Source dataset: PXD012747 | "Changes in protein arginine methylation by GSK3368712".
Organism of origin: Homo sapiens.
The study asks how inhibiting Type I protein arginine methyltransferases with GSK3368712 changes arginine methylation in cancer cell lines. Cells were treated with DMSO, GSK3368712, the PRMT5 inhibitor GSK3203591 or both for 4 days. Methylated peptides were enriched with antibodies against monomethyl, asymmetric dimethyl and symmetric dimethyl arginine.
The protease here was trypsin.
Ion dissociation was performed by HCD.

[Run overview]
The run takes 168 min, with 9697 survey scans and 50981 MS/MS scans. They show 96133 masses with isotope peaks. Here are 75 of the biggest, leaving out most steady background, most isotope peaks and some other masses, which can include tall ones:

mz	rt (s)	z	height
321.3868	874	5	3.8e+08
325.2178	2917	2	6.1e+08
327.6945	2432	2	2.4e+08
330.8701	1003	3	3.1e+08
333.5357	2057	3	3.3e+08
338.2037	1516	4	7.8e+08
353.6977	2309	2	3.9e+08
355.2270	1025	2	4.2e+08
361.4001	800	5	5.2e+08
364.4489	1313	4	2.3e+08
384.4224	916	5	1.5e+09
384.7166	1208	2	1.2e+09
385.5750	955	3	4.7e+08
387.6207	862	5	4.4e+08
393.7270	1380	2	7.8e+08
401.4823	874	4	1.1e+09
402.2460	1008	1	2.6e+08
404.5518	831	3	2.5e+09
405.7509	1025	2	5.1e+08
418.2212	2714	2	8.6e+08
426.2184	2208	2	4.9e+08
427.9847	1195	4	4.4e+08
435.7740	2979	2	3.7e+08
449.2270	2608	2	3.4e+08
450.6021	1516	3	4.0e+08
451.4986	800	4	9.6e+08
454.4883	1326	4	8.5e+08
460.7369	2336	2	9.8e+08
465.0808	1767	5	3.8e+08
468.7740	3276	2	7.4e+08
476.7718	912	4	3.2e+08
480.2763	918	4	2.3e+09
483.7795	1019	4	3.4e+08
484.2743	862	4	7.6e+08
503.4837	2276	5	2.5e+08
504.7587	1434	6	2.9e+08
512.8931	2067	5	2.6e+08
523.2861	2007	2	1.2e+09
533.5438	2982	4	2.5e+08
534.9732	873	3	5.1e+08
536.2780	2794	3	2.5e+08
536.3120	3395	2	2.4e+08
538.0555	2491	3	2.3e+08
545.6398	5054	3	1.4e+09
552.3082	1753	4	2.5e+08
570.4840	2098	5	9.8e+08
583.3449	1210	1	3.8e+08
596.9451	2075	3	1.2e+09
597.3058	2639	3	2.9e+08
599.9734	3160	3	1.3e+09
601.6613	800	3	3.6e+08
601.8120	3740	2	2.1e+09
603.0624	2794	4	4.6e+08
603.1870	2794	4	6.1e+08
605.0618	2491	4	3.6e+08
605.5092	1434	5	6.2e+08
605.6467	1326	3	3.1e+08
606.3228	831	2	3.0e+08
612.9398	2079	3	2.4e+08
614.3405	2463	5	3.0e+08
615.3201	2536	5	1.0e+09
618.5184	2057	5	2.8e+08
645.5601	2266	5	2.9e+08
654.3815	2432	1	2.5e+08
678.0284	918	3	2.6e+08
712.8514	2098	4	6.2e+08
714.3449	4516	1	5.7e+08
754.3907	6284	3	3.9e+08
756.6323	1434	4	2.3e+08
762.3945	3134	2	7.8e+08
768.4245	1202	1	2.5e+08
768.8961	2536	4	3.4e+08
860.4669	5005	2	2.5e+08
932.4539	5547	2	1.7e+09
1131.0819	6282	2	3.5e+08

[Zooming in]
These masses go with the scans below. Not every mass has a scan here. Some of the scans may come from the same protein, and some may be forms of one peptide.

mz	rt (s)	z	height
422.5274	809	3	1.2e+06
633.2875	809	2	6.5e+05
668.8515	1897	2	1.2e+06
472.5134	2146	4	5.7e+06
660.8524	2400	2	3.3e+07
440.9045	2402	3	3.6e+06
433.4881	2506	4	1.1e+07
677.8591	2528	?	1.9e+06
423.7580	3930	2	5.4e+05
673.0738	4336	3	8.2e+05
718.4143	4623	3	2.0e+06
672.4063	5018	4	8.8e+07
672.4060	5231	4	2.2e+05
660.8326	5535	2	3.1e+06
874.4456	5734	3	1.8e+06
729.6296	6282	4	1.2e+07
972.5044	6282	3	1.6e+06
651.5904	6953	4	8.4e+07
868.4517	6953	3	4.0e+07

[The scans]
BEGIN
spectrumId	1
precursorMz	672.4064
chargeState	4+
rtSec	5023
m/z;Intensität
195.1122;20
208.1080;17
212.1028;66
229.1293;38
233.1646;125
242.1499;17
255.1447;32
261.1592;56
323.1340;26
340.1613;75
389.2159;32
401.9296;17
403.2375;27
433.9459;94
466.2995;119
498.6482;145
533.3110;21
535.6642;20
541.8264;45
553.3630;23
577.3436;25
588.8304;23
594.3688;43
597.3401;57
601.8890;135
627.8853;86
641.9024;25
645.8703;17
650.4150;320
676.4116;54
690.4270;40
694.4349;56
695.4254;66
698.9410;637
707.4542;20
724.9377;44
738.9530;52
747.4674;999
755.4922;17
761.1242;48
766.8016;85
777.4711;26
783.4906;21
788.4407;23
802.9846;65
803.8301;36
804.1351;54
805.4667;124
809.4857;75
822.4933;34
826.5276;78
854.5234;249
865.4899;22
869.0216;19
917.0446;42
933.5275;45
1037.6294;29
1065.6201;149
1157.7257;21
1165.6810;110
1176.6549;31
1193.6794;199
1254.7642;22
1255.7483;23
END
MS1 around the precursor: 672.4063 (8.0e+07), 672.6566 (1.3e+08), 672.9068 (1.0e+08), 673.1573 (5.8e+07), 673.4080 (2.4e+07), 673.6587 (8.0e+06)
Proposed sequence: FLQPR[Dimethyl]LAPNQPPPPLIR[Dimethyl]PALAAPR
Assignment confidence: tentative
Protein: REST corepressor 2 (RCOR2, Q8IZ40), if the peptide is right
Peaks accounted for: int. PP 195.1122; int. PN 212.1028; a2 233.1646; int. LQ 242.1499; y2-NH3 255.1447; b2 261.1592; int. PNQ 340.1613; b3 389.2159; y12+++ 433.9459; y13+++ 466.2995; y14+++ 498.6482; b9++ 533.3110; y10++ 553.3630; b10-NH3++ 588.8304; b10++ 597.3401; y11++ 601.8890; y12-NH3++ 641.9024; b11++ 645.8703; y12++ 650.4150; y13-NH3++ 690.4270; y7 695.4254; y13++ 698.9410; y14-NH3++ 738.9530; y14++ 747.4674; a6 755.4922; y21+++ 766.8016; b6 783.4906; y15-NH3++ 802.9846; y22+++ 809.4857; a7 826.5276; b7 854.5234; y17++ 917.0446; a9 1037.6294; b9 1065.6201; a10 1165.6810; b10-NH3 1176.6549; b10 1193.6794

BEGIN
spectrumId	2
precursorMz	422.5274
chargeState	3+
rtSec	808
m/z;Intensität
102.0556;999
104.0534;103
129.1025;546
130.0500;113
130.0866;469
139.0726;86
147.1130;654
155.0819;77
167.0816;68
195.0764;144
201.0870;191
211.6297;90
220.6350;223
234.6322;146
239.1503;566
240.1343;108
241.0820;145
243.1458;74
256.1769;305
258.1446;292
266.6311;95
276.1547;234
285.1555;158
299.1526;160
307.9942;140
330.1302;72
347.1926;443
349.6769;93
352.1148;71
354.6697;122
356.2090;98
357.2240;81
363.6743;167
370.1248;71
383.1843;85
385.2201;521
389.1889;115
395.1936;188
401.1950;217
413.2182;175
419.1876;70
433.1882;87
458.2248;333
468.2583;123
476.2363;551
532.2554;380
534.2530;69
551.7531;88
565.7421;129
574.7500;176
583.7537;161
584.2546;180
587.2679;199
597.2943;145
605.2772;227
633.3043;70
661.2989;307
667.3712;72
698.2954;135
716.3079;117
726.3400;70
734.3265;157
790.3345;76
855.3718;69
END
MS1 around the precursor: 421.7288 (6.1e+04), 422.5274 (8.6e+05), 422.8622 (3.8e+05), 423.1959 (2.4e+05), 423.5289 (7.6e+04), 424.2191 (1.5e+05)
Proposed sequence: VREM[Oxidation]EEEAEK
Assignment confidence: confident
Protein: Polyadenylate-binding protein 2 (PABPN1, Q86U42) (or a close relative)
Peaks accounted for: Imm-E 102.0556; Imm-M 104.0534; y1-H2O 129.1025; y1-NH3 130.0866; y1 147.1130; int. EA 201.0870; b2-NH3 239.1503; b2 256.1769; y2-H2O 258.1446; b4++ 266.6311; y2 276.1547; int. EEA 330.1302; y3 347.1926; a3 357.2240; b3 385.2201; precursor-CH4SO+++ 401.1950; int. REM[Oxidation] 433.1882; y4-H2O 458.2248; b4-CH4SO 468.2583; y4 476.2363; b4 532.2554; y9-CH4SO++ 551.7531; y9-H2O++ 574.7500; y9++ 583.7537; y9++ isotope 584.2546; y5-H2O 587.2679; y5 605.2772; a5 633.3043; b5 661.2989; y6-H2O 716.3079; b6-CH4SO 726.3400; y6 734.3265; b6 790.3345

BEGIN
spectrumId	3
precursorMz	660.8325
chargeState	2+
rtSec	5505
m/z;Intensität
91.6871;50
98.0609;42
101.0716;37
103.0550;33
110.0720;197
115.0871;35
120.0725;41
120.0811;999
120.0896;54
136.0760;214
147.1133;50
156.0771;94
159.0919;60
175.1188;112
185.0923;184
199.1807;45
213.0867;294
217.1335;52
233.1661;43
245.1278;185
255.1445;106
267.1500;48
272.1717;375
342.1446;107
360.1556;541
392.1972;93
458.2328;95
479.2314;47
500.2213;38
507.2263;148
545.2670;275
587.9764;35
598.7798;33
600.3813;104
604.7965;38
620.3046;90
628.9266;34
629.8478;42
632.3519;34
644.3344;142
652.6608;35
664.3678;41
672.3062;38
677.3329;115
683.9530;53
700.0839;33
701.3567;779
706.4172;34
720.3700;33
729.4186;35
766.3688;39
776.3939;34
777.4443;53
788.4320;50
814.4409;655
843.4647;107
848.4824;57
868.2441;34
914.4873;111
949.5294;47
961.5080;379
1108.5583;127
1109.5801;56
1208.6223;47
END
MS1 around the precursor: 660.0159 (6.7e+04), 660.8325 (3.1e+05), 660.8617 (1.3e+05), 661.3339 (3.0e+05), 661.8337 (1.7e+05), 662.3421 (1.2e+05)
Proposed sequence: DPFFLGVSGEPR
Assignment confidence: confident
Protein: RNA-binding protein 33 (RBM33, Q96EV2)
Peaks accounted for: Imm-F 120.0811; y1 175.1188; a2 185.0923; b2 213.0867; int. PF-CO 217.1335; int. PF 245.1278; y2-NH3 255.1445; y2 272.1717; b3-H2O 342.1446; b3 360.1556; int. PFF 392.1972; y4 458.2328; a4 479.2314; b4 507.2263; y5 545.2670; b5 620.3046; y6 644.3344; b6 677.3329; y7 701.3567; b7 776.3939; y8 814.4409; y9 961.5080

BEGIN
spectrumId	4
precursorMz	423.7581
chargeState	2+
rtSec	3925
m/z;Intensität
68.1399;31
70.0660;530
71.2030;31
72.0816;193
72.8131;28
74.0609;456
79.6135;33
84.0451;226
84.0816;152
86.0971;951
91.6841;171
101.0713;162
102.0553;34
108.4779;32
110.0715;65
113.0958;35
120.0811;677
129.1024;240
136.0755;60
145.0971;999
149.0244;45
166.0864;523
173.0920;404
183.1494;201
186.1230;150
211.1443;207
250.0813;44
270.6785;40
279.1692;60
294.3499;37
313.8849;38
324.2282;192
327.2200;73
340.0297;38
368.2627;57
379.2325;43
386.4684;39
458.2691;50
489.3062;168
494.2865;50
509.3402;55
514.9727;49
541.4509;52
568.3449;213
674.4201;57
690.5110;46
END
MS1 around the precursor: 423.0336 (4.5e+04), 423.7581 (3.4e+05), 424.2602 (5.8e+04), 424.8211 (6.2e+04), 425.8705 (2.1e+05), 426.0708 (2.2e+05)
Proposed sequence: TAGKPILF
Assignment confidence: fairly confident
Protein: Ceramide transfer protein (CERT1, Q9Y5P4)
Peaks accounted for: Imm-P 70.0660; a1 74.0609; Imm-K-NH3 84.0816; Imm-L/I 86.0971; Imm-F 120.0811; a2 145.0971; y1 166.0864; b2 173.0920; int. PI-CO 183.1494; int. GK 186.1230; int. PI 211.1443; y2 279.1692; int. PIL 324.2282; y4 489.3062; b6 568.3449; y6 674.4201

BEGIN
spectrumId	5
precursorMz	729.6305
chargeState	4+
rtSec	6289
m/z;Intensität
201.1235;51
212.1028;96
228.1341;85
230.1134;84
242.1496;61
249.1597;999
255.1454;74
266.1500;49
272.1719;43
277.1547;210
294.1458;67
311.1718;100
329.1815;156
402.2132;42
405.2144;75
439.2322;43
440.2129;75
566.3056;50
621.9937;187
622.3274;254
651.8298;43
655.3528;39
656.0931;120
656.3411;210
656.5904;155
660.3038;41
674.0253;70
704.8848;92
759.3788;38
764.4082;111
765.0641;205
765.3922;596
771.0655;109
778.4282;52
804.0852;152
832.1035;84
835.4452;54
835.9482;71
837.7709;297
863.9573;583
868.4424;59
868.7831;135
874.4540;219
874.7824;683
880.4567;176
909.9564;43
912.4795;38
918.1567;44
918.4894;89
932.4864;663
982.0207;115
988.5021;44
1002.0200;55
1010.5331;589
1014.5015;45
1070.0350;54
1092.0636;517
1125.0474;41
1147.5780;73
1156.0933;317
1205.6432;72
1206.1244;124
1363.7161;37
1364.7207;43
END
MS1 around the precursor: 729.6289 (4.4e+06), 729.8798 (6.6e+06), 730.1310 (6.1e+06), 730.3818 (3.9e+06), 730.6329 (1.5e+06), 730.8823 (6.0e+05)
Proposed sequence: YLQTVQYGVHGNFPR[Dimethyl]LSYPTFFPR
Assignment confidence: fairly confident
Protein: Helicase-like transcription factor (HLTF, Q14527)
Peaks accounted for: int. TV 201.1235; int. QT-H2O 212.1028; int. VQ 228.1341; int. QT 230.1134; int. LQ 242.1496; a2 249.1597; y2-NH3 255.1454; y2 272.1719; b2 277.1547; int. QTV-H2O 311.1718; int. QTV 329.1815; y3-NH3 402.2132; b3 405.2144; y4 566.3056; y15+++ 621.9937; y15+++ isotope 622.3274; y17+++ 674.0253; y11++ 704.8848; y6 764.4082; y19+++ 771.0655; y12++ 778.4282; y20+++ 804.0852; y13++ 835.4452; y13++ isotope 835.9482; y21+++ 837.7709; y14++ 863.9573; y22+++ 880.4567; y23+++ 918.1567; y23+++ isotope 918.4894; y15++ 932.4864; y16++ 982.0207; y17-NH3++ 1002.0200; y17++ 1010.5331; y8 1014.5015; y18++ 1092.0636; y19-NH3++ 1147.5780; y19++ 1156.0933

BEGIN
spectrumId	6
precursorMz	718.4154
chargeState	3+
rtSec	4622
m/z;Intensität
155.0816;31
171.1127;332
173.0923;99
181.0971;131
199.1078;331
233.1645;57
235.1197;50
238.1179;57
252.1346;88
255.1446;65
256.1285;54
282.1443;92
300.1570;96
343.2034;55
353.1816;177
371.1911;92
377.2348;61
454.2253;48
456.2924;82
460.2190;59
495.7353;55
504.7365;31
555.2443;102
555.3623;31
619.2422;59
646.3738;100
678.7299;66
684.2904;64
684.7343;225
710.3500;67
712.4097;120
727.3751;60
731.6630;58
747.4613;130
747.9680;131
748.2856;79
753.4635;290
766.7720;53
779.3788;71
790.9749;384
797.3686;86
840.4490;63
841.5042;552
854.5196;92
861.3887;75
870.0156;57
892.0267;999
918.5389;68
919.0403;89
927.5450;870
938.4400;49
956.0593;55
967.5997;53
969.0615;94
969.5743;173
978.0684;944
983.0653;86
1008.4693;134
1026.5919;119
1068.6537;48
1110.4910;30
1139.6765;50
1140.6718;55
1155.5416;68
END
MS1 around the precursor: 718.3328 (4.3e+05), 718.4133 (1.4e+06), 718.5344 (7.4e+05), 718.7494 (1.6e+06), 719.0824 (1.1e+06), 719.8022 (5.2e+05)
Proposed sequence: TPTATTSGIR[Dimethyl]ATLTPTVLAPR
Assignment confidence: fairly confident
Protein: Transcription initiation factor TFIID subunit 4 (TAF4, O00268)
Peaks accounted for: int. TA-H2O 155.0816; a2 171.1127; int. TA 173.0923; b2-H2O 181.0971; b2 199.1078; y2-NH3 255.1446; b3-H2O 282.1443; b3 300.1570; y3 343.2034; b4-H2O 353.1816; b4 371.1911; y7++ 377.2348; b5-H2O 454.2253; y4 456.2924; y5 555.3623; y20+++ 684.7343; precursor-H2O+++ 712.4097; y14++ 747.4613; y14++ isotope 747.9680; y7 753.4635; y15++ 790.9749; y16++ 841.5042; y8 854.5196; y17++ 892.0267; y18-H2O++ 918.5389; y18-NH3++ 919.0403; y18++ 927.5450; y9 967.5997; y19-H2O++ 969.0615; y19++ 978.0684; y20++ 1026.5919; y10 1068.6537; y11 1139.6765; y11 isotope 1140.6718

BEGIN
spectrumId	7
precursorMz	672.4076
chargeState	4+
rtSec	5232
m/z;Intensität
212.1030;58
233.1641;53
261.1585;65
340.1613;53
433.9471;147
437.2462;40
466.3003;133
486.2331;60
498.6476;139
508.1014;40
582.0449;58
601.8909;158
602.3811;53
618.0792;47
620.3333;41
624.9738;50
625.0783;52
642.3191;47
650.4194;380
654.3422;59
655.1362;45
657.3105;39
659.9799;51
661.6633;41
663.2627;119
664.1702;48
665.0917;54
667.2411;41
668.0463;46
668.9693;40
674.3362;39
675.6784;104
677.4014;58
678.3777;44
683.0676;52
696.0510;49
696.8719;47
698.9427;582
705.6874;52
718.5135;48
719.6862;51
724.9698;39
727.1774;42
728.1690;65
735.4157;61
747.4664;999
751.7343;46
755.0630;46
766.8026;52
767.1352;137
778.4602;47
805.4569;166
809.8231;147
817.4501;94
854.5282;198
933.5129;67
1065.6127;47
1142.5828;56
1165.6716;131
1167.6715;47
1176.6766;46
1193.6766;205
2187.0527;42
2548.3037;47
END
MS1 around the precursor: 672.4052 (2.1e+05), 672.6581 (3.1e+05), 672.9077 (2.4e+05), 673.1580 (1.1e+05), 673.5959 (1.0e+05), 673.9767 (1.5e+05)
Proposed sequence: FLQPR[Dimethyl]LAPNQPPPPLIR[Dimethyl]PALAAPR
Assignment confidence: doubtful
Protein: REST corepressor 2 (RCOR2, Q8IZ40), if the peptide is right
Peaks accounted for: int. PN 212.1030; a2 233.1641; b2 261.1585; int. PNQ 340.1613; y12+++ 433.9471; y13+++ 466.3003; y14+++ 498.6476; y11++ 601.8909; y12++ 650.4194; y13++ 698.9427; y14++ 747.4664; y21+++ 766.8026; y21+++ isotope 767.1352; b7 854.5282; b9 1065.6127; b10 1193.6766

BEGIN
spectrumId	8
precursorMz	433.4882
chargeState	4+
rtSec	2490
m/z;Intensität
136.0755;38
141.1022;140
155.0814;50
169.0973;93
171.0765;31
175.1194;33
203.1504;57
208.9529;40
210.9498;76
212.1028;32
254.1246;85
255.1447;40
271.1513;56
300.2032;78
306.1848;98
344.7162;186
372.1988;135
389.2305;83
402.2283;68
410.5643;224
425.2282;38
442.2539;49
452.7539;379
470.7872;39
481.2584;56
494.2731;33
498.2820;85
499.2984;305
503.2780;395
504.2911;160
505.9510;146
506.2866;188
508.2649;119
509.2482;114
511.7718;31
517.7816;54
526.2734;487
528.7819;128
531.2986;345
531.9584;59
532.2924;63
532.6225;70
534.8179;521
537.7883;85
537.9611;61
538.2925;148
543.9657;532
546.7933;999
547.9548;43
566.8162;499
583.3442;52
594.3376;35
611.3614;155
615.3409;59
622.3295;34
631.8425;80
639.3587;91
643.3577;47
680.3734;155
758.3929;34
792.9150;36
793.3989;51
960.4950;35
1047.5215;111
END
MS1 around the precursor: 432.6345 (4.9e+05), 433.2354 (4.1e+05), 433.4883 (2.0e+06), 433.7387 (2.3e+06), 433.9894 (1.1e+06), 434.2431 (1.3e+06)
Proposed sequence: TNRPGISTTDR[Dimethyl]GFPR[Dimethyl]
Assignment confidence: fairly confident
Protein: Polyadenylate-binding protein 2 (PABPN1, Q86U42) (or a close relative)
Peaks accounted for: int. PG 155.0814; y1 203.1504; int. NR 271.1513; y2 300.2032; y5++ 344.7162; b3 372.1988; int. R[Dimethyl]GF 389.2305; y6++ 402.2283; int. NRPG 425.2282; y7++ 452.7539; y8-H2O++ 494.2731; a5 498.2820; y8++ 503.2780; y4 504.2911; y13+++ 505.9510; y13+++ isotope 506.2866; b5-H2O 508.2649; b5-NH3 509.2482; b5 526.2734; y9-H2O++ 537.7883; y14+++ 543.9657; y9++ 546.7933; a6 611.3614; b6-NH3 622.3295; y11++ 631.8425; b6 639.3587; y12++ 680.3734

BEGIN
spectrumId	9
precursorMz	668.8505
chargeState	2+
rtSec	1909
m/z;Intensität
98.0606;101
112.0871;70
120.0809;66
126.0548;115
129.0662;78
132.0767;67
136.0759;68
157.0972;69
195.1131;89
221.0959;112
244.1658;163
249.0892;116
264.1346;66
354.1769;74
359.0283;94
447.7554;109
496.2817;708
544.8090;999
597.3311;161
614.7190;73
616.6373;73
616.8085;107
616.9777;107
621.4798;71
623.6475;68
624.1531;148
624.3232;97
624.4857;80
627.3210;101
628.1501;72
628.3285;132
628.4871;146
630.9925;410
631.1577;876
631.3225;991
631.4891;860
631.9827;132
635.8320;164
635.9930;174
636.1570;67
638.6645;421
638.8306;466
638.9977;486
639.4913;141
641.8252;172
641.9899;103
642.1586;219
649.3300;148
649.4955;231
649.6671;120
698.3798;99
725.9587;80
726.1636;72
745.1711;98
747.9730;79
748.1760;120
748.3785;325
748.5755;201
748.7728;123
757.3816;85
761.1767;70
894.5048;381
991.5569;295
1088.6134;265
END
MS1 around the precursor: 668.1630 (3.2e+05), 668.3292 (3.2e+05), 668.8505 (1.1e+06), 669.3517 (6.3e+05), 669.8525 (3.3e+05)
Proposed sequence: M[Oxidation]TPPPVTPQQPK
Assignment confidence: confident
Protein: RNA-binding protein 33 (RBM33, Q96EV2)
Peaks accounted for: a2 221.0959; y2 244.1658; b2 249.0892; int. PQQ 354.1769; y8++ 447.7554; y9++ 496.2817; y10++ 544.8090; y5 597.3311; y6 698.3798; y8 894.5048; y9 991.5569; y10 1088.6134

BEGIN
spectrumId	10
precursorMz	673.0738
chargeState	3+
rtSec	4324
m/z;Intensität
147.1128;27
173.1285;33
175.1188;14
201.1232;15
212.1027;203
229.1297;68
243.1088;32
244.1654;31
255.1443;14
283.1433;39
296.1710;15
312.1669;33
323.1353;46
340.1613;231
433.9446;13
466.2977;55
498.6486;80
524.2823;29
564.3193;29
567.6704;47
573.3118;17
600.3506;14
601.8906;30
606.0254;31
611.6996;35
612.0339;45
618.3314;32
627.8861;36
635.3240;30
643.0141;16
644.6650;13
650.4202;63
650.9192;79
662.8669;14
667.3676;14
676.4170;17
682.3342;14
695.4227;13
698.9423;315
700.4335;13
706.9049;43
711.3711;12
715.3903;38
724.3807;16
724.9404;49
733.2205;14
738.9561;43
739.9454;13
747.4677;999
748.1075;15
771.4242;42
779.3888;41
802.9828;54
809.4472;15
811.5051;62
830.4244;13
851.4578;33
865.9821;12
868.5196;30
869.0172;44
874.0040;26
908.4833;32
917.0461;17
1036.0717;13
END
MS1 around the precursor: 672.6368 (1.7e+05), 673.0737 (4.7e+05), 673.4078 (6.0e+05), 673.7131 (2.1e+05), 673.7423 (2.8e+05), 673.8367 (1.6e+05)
Proposed sequence: LAPNQPPPPLIR[Dimethyl]PALAAPR
Assignment confidence: fairly confident
Protein: REST corepressor 2 (RCOR2, Q8IZ40)
Peaks accounted for: y1 175.1188; int. PN 212.1027; int. NQ 243.1088; y2-NH3 255.1443; int. PNQ 340.1613; b5 524.2823; y11++ 601.8906; y17+++ 611.6996; y17+++ isotope 612.0339; y12++ 650.4202; y12++ isotope 650.9192; y7 695.4227; y13++ 698.9423; y14-NH3++ 738.9561; y14++ 747.4677; y15-NH3++ 802.9828; y15++ 811.5051; y16++ 868.5196; y16++ isotope 869.0172; y17++ 917.0461

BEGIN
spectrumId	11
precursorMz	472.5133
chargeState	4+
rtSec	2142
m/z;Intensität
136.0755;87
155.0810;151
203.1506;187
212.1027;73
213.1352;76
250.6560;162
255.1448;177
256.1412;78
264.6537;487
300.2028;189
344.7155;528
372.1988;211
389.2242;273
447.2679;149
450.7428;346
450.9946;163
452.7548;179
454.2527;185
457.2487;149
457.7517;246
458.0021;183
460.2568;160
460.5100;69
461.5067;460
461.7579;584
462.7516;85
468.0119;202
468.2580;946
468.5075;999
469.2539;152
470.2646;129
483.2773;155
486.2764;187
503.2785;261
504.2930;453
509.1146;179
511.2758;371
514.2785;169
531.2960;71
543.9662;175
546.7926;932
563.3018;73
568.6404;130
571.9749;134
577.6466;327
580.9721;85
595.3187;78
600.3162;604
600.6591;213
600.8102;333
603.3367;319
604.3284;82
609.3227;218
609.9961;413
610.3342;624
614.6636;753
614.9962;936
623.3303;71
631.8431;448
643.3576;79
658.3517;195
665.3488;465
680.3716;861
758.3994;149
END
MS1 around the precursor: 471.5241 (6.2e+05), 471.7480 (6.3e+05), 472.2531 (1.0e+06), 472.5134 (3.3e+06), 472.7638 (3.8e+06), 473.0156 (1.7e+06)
Relative to scan 8, the neutral mass is about 156.10 Da heavier. Recurring here: scan 8's y4, y5++, y7++, y8++, y9++, y11++, y12++ and y14+++.
Proposed sequence: RTNRPGISTTDR[Dimethyl]GFPR[Dimethyl]
Assignment confidence: fairly confident
Protein: Polyadenylate-binding protein 2 (PABPN1, Q86U42) (or a close relative)
Peaks accounted for: int. PG 155.0810; y1 203.1506; b4-NH3++ 256.1412; b4++ 264.6537; y2 300.2028; y5++ 344.7155; b3 372.1988; b7-H2O++ 389.2242; y3 447.2679; y7++ 452.7548; precursor-H2O++++ 468.0119; precursor-NH3++++ 468.2580; precursor-NH3++++ isotope 468.5075; int. TNRP 469.2539; y8++ 503.2785; y4 504.2930; b4-NH3 511.2758; y14+++ 543.9662; y9++ 546.7926; y15+++ 577.6466; b11++ 600.3162; y10++ 603.3367; y11-NH3++ 623.3303; y11++ 631.8431; b6-NH3 665.3488; y12++ 680.3716

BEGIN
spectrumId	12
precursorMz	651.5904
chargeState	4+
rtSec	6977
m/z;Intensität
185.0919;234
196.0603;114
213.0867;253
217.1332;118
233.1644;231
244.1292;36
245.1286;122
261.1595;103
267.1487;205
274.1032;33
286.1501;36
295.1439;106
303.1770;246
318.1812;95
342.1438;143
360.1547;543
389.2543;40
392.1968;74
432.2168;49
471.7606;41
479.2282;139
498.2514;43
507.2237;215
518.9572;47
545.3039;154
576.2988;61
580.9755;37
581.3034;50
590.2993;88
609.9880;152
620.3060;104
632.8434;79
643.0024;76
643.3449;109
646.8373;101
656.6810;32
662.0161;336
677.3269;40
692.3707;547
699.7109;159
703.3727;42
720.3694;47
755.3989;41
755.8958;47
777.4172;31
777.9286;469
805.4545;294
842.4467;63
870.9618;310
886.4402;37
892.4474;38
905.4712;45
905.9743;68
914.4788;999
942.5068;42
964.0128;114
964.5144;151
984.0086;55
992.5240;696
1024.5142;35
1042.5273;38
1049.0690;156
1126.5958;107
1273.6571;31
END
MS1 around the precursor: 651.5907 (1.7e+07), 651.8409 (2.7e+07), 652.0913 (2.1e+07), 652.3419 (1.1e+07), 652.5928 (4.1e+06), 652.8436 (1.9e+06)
Relative to scan 3, the neutral mass is about 1282.68 Da heavier. Shared peaks include scan 3's b2, b3, b4, b5 and b6.
Proposed sequence: DPFFLGVSGEPR[Dimethyl]FPSHLFLEQR
Assignment confidence: fairly confident
Protein: RNA-binding protein 33 (RBM33, Q96EV2)
Peaks accounted for: a2 185.0919; b2 213.0867; int. PF-CO 217.1332; int. FL-CO 233.1644; int. GVS 244.1292; int. PF 245.1286; int. FL 261.1595; int. FF-CO 267.1487; int. SGE 274.1032; y2-NH3 286.1501; int. FF 295.1439; y2 303.1770; int. FLG 318.1812; b3-H2O 342.1438; b3 360.1547; int. PFF 392.1968; y3 432.2168; y7++ 471.7606; a4 479.2282; b4 507.2237; y12+++ 518.9572; y4 545.3039; y14+++ 580.9755; y15+++ 609.9880; b5 620.3060; y16+++ 643.0024; y17+++ 662.0161; b6 677.3269; y5 692.3707; y18+++ 699.7109; y12++ 777.9286; y6 805.4545; y13++ 842.4467; y14++ 870.9618; y15-H2O++ 905.4712; y15-H2O++ isotope 905.9743; y15++ 914.4788; y7 942.5068; y16++ 964.0128; y16++ isotope 964.5144; y17-NH3++ 984.0086; y17++ 992.5240; y18++ 1049.0690; y9 1126.5958; y10 1273.6571

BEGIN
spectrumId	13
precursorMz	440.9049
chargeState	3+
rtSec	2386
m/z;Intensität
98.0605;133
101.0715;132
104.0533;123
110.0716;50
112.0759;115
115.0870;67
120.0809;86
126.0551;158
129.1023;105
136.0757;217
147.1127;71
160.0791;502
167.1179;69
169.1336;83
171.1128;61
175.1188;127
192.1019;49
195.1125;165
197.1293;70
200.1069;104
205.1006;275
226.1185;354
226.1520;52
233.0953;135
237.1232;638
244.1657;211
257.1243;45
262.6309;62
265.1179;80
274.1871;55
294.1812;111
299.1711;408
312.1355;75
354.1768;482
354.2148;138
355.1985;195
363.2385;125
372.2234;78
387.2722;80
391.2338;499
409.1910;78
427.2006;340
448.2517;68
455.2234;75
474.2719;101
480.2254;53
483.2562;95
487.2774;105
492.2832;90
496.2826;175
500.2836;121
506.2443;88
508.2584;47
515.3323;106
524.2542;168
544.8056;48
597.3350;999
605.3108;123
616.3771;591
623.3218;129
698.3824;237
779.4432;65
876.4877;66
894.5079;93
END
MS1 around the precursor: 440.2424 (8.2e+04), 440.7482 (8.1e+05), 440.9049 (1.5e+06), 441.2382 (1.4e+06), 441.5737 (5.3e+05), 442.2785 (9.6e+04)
Compared with scan 9, this peptide measures about 15.99 Da lighter. Shared peaks include scan 9's y2, y5, y6, y8, y9++ and y10++. Moved by the same mass: that scan's b2 to 233.0953.
Proposed sequence: MTPPPVTPQQPK
Assignment confidence: confident
Protein: RNA-binding protein 33 (RBM33, Q96EV2)
Peaks accounted for: Imm-Q 101.0715; Imm-M 104.0533; y1-H2O 129.1023; y1 147.1127; int. PP-CO 167.1179; int. PV-CO 169.1336; int. PP 195.1125; int. PV 197.1293; a2 205.1006; int. PQ 226.1185; b2 233.0953; y2 244.1657; int. QQ 257.1243; int. PPV 294.1812; y5++ 299.1711; b3-H2O 312.1355; int. PQQ 354.1768; y3-H2O 354.2148; y3-NH3 355.1985; y3 372.2234; int. PPPV 391.2338; b4-H2O 409.1910; b4 427.2006; int. TPQQ 455.2234; y4-NH3 483.2562; y9-H2O++ 487.2774; int. PPPVT 492.2832; y9++ 496.2826; y4 500.2836; b5-H2O 506.2443; b5 524.2542; y10++ 544.8056; y5 597.3350; b6-H2O 605.3108; b6 623.3218; y6 698.3824; y7-H2O 779.4432; y8-H2O 876.4877; y8 894.5079

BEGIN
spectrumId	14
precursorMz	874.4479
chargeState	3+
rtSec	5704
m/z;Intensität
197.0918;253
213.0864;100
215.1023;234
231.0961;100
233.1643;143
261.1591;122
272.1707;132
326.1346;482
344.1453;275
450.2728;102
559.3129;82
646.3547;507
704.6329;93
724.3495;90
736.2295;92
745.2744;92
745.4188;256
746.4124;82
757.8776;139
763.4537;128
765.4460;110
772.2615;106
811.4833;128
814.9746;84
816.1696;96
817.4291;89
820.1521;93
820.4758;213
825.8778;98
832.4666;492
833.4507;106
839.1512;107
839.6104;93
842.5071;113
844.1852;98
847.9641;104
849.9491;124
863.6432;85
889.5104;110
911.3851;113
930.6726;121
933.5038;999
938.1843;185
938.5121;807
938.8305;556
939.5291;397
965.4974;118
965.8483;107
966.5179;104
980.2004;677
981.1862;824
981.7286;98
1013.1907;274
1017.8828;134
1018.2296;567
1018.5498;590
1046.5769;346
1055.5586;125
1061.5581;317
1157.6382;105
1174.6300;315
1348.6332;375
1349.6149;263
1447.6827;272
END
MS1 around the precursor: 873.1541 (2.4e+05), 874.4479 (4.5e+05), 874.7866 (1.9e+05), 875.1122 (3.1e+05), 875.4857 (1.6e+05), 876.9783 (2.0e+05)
Proposed sequence: APLPAPALEEDDEVQITSVSTSVPR
Assignment confidence: fairly confident
Protein: REST corepressor 2 (RCOR2, Q8IZ40)
Peaks accounted for: y2 272.1707; int. DEV-H2O 326.1346; int. DEV 344.1453; b5 450.2728; y5 559.3129; y6 646.3547; y7 745.4188; y8 832.4666; y9 933.5038; y10 1046.5769; y11-NH3 1157.6382; y11 1174.6300; b13 1348.6332; b14 1447.6827

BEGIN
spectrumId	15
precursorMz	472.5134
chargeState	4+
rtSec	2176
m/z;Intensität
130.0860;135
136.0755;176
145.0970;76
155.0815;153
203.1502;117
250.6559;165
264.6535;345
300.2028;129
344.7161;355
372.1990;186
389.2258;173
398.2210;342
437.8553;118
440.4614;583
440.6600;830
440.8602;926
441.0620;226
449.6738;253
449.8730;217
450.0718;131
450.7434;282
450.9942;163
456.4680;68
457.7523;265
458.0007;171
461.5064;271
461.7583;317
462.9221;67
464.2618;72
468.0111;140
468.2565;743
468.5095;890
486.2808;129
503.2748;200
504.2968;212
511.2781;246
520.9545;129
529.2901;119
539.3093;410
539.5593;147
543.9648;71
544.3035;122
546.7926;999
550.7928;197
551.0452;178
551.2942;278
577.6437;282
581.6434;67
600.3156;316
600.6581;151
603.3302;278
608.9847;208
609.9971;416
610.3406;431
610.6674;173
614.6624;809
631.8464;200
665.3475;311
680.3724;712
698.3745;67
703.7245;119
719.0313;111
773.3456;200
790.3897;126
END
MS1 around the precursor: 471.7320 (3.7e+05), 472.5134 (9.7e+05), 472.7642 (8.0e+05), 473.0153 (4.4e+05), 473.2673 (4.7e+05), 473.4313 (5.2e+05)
The same precursor as scan 11. Shared peaks include scan 11's y5++, y8++, y9++, y10++, y11++, y12++, y14+++ and y15+++.
Proposed sequence: RTNRPGISTTDR[Dimethyl]GFPR[Dimethyl]
Assignment confidence: fairly confident
Protein: Polyadenylate-binding protein 2 (PABPN1, Q86U42) (or a close relative)
Peaks accounted for: y1 203.1502; b4++ 264.6535; y2 300.2028; y5++ 344.7161; b3 372.1990; b7-H2O++ 389.2258; precursor-H2O++++ 468.0111; precursor-NH3++++ 468.2565; precursor-NH3++++ isotope 468.5095; y4-H2O 486.2808; y8++ 503.2748; y4 504.2968; b4-NH3 511.2781; y14+++ 543.9648; y14+++ isotope 544.3035; y9++ 546.7926; y15+++ 577.6437; b11++ 600.3156; y10++ 603.3302; y11++ 631.8464; b6-NH3 665.3475; y12++ 680.3724

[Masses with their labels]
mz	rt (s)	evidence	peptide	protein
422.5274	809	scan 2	VREM[Oxidation]EEEAEK	PABPN1 (or a close relative)
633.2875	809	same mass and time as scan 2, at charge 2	VREM[Oxidation]EEEAEK	PABPN1 (or a close relative)
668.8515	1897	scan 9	M[Oxidation]TPPPVTPQQPK	RBM33
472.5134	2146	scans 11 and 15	RTNRPGISTTDR[Dimethyl]GFPR[Dimethyl]	PABPN1 (or a close relative)
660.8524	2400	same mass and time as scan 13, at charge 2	MTPPPVTPQQPK	RBM33
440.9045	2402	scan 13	MTPPPVTPQQPK	RBM33
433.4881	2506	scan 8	TNRPGISTTDR[Dimethyl]GFPR[Dimethyl]	PABPN1 (or a close relative)
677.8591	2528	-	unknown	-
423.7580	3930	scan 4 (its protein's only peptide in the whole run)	TAGKPILF	CERT1 (rests on one peptide)
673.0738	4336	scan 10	LAPNQPPPPLIR[Dimethyl]PALAAPR	RCOR2
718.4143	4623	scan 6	TPTATTSGIR[Dimethyl]ATLTPTVLAPR	TAF4
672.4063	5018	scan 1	FLQPR[Dimethyl]LAPNQPPPPLIR[Dimethyl]PALAAPR (only a guess)	RCOR2, if the peptide is right
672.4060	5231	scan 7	FLQPR[Dimethyl]LAPNQPPPPLIR[Dimethyl]PALAAPR (only a guess)	RCOR2, if the peptide is right
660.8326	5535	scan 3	DPFFLGVSGEPR	RBM33
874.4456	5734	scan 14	APLPAPALEEDDEVQITSVSTSVPR	RCOR2
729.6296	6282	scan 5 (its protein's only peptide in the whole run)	YLQTVQYGVHGNFPR[Dimethyl]LSYPTFFPR	HLTF (rests on one peptide)
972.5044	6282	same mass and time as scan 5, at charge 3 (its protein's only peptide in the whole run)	YLQTVQYGVHGNFPR[Dimethyl]LSYPTFFPR	HLTF (rests on one peptide)
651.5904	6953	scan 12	DPFFLGVSGEPR[Dimethyl]FPSHLFLEQR	RBM33
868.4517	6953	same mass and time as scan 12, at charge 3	DPFFLGVSGEPR[Dimethyl]FPSHLFLEQR	RBM33

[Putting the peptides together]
- Scans 2, 8, 11 and 15: 3 peptides of Polyadenylate-binding protein 2 (PABPN1, Q86U42). These scans cover residues 126-135 and 248-263 of its 306 residues. Each could also come from a close relative.
- Scans 3, 9, 12 and 13: 3 peptides of RNA-binding protein 33 (RBM33, Q96EV2). These scans cover residues 372-383 and 459-480 of its 1170 residues.
- Scans 10 and 14: 2 peptides of REST corepressor 2 (RCOR2, Q8IZ40). These scans cover residues 407-431 and 480-498 of its 523 residues. Scans 1 and 7 may belong here too.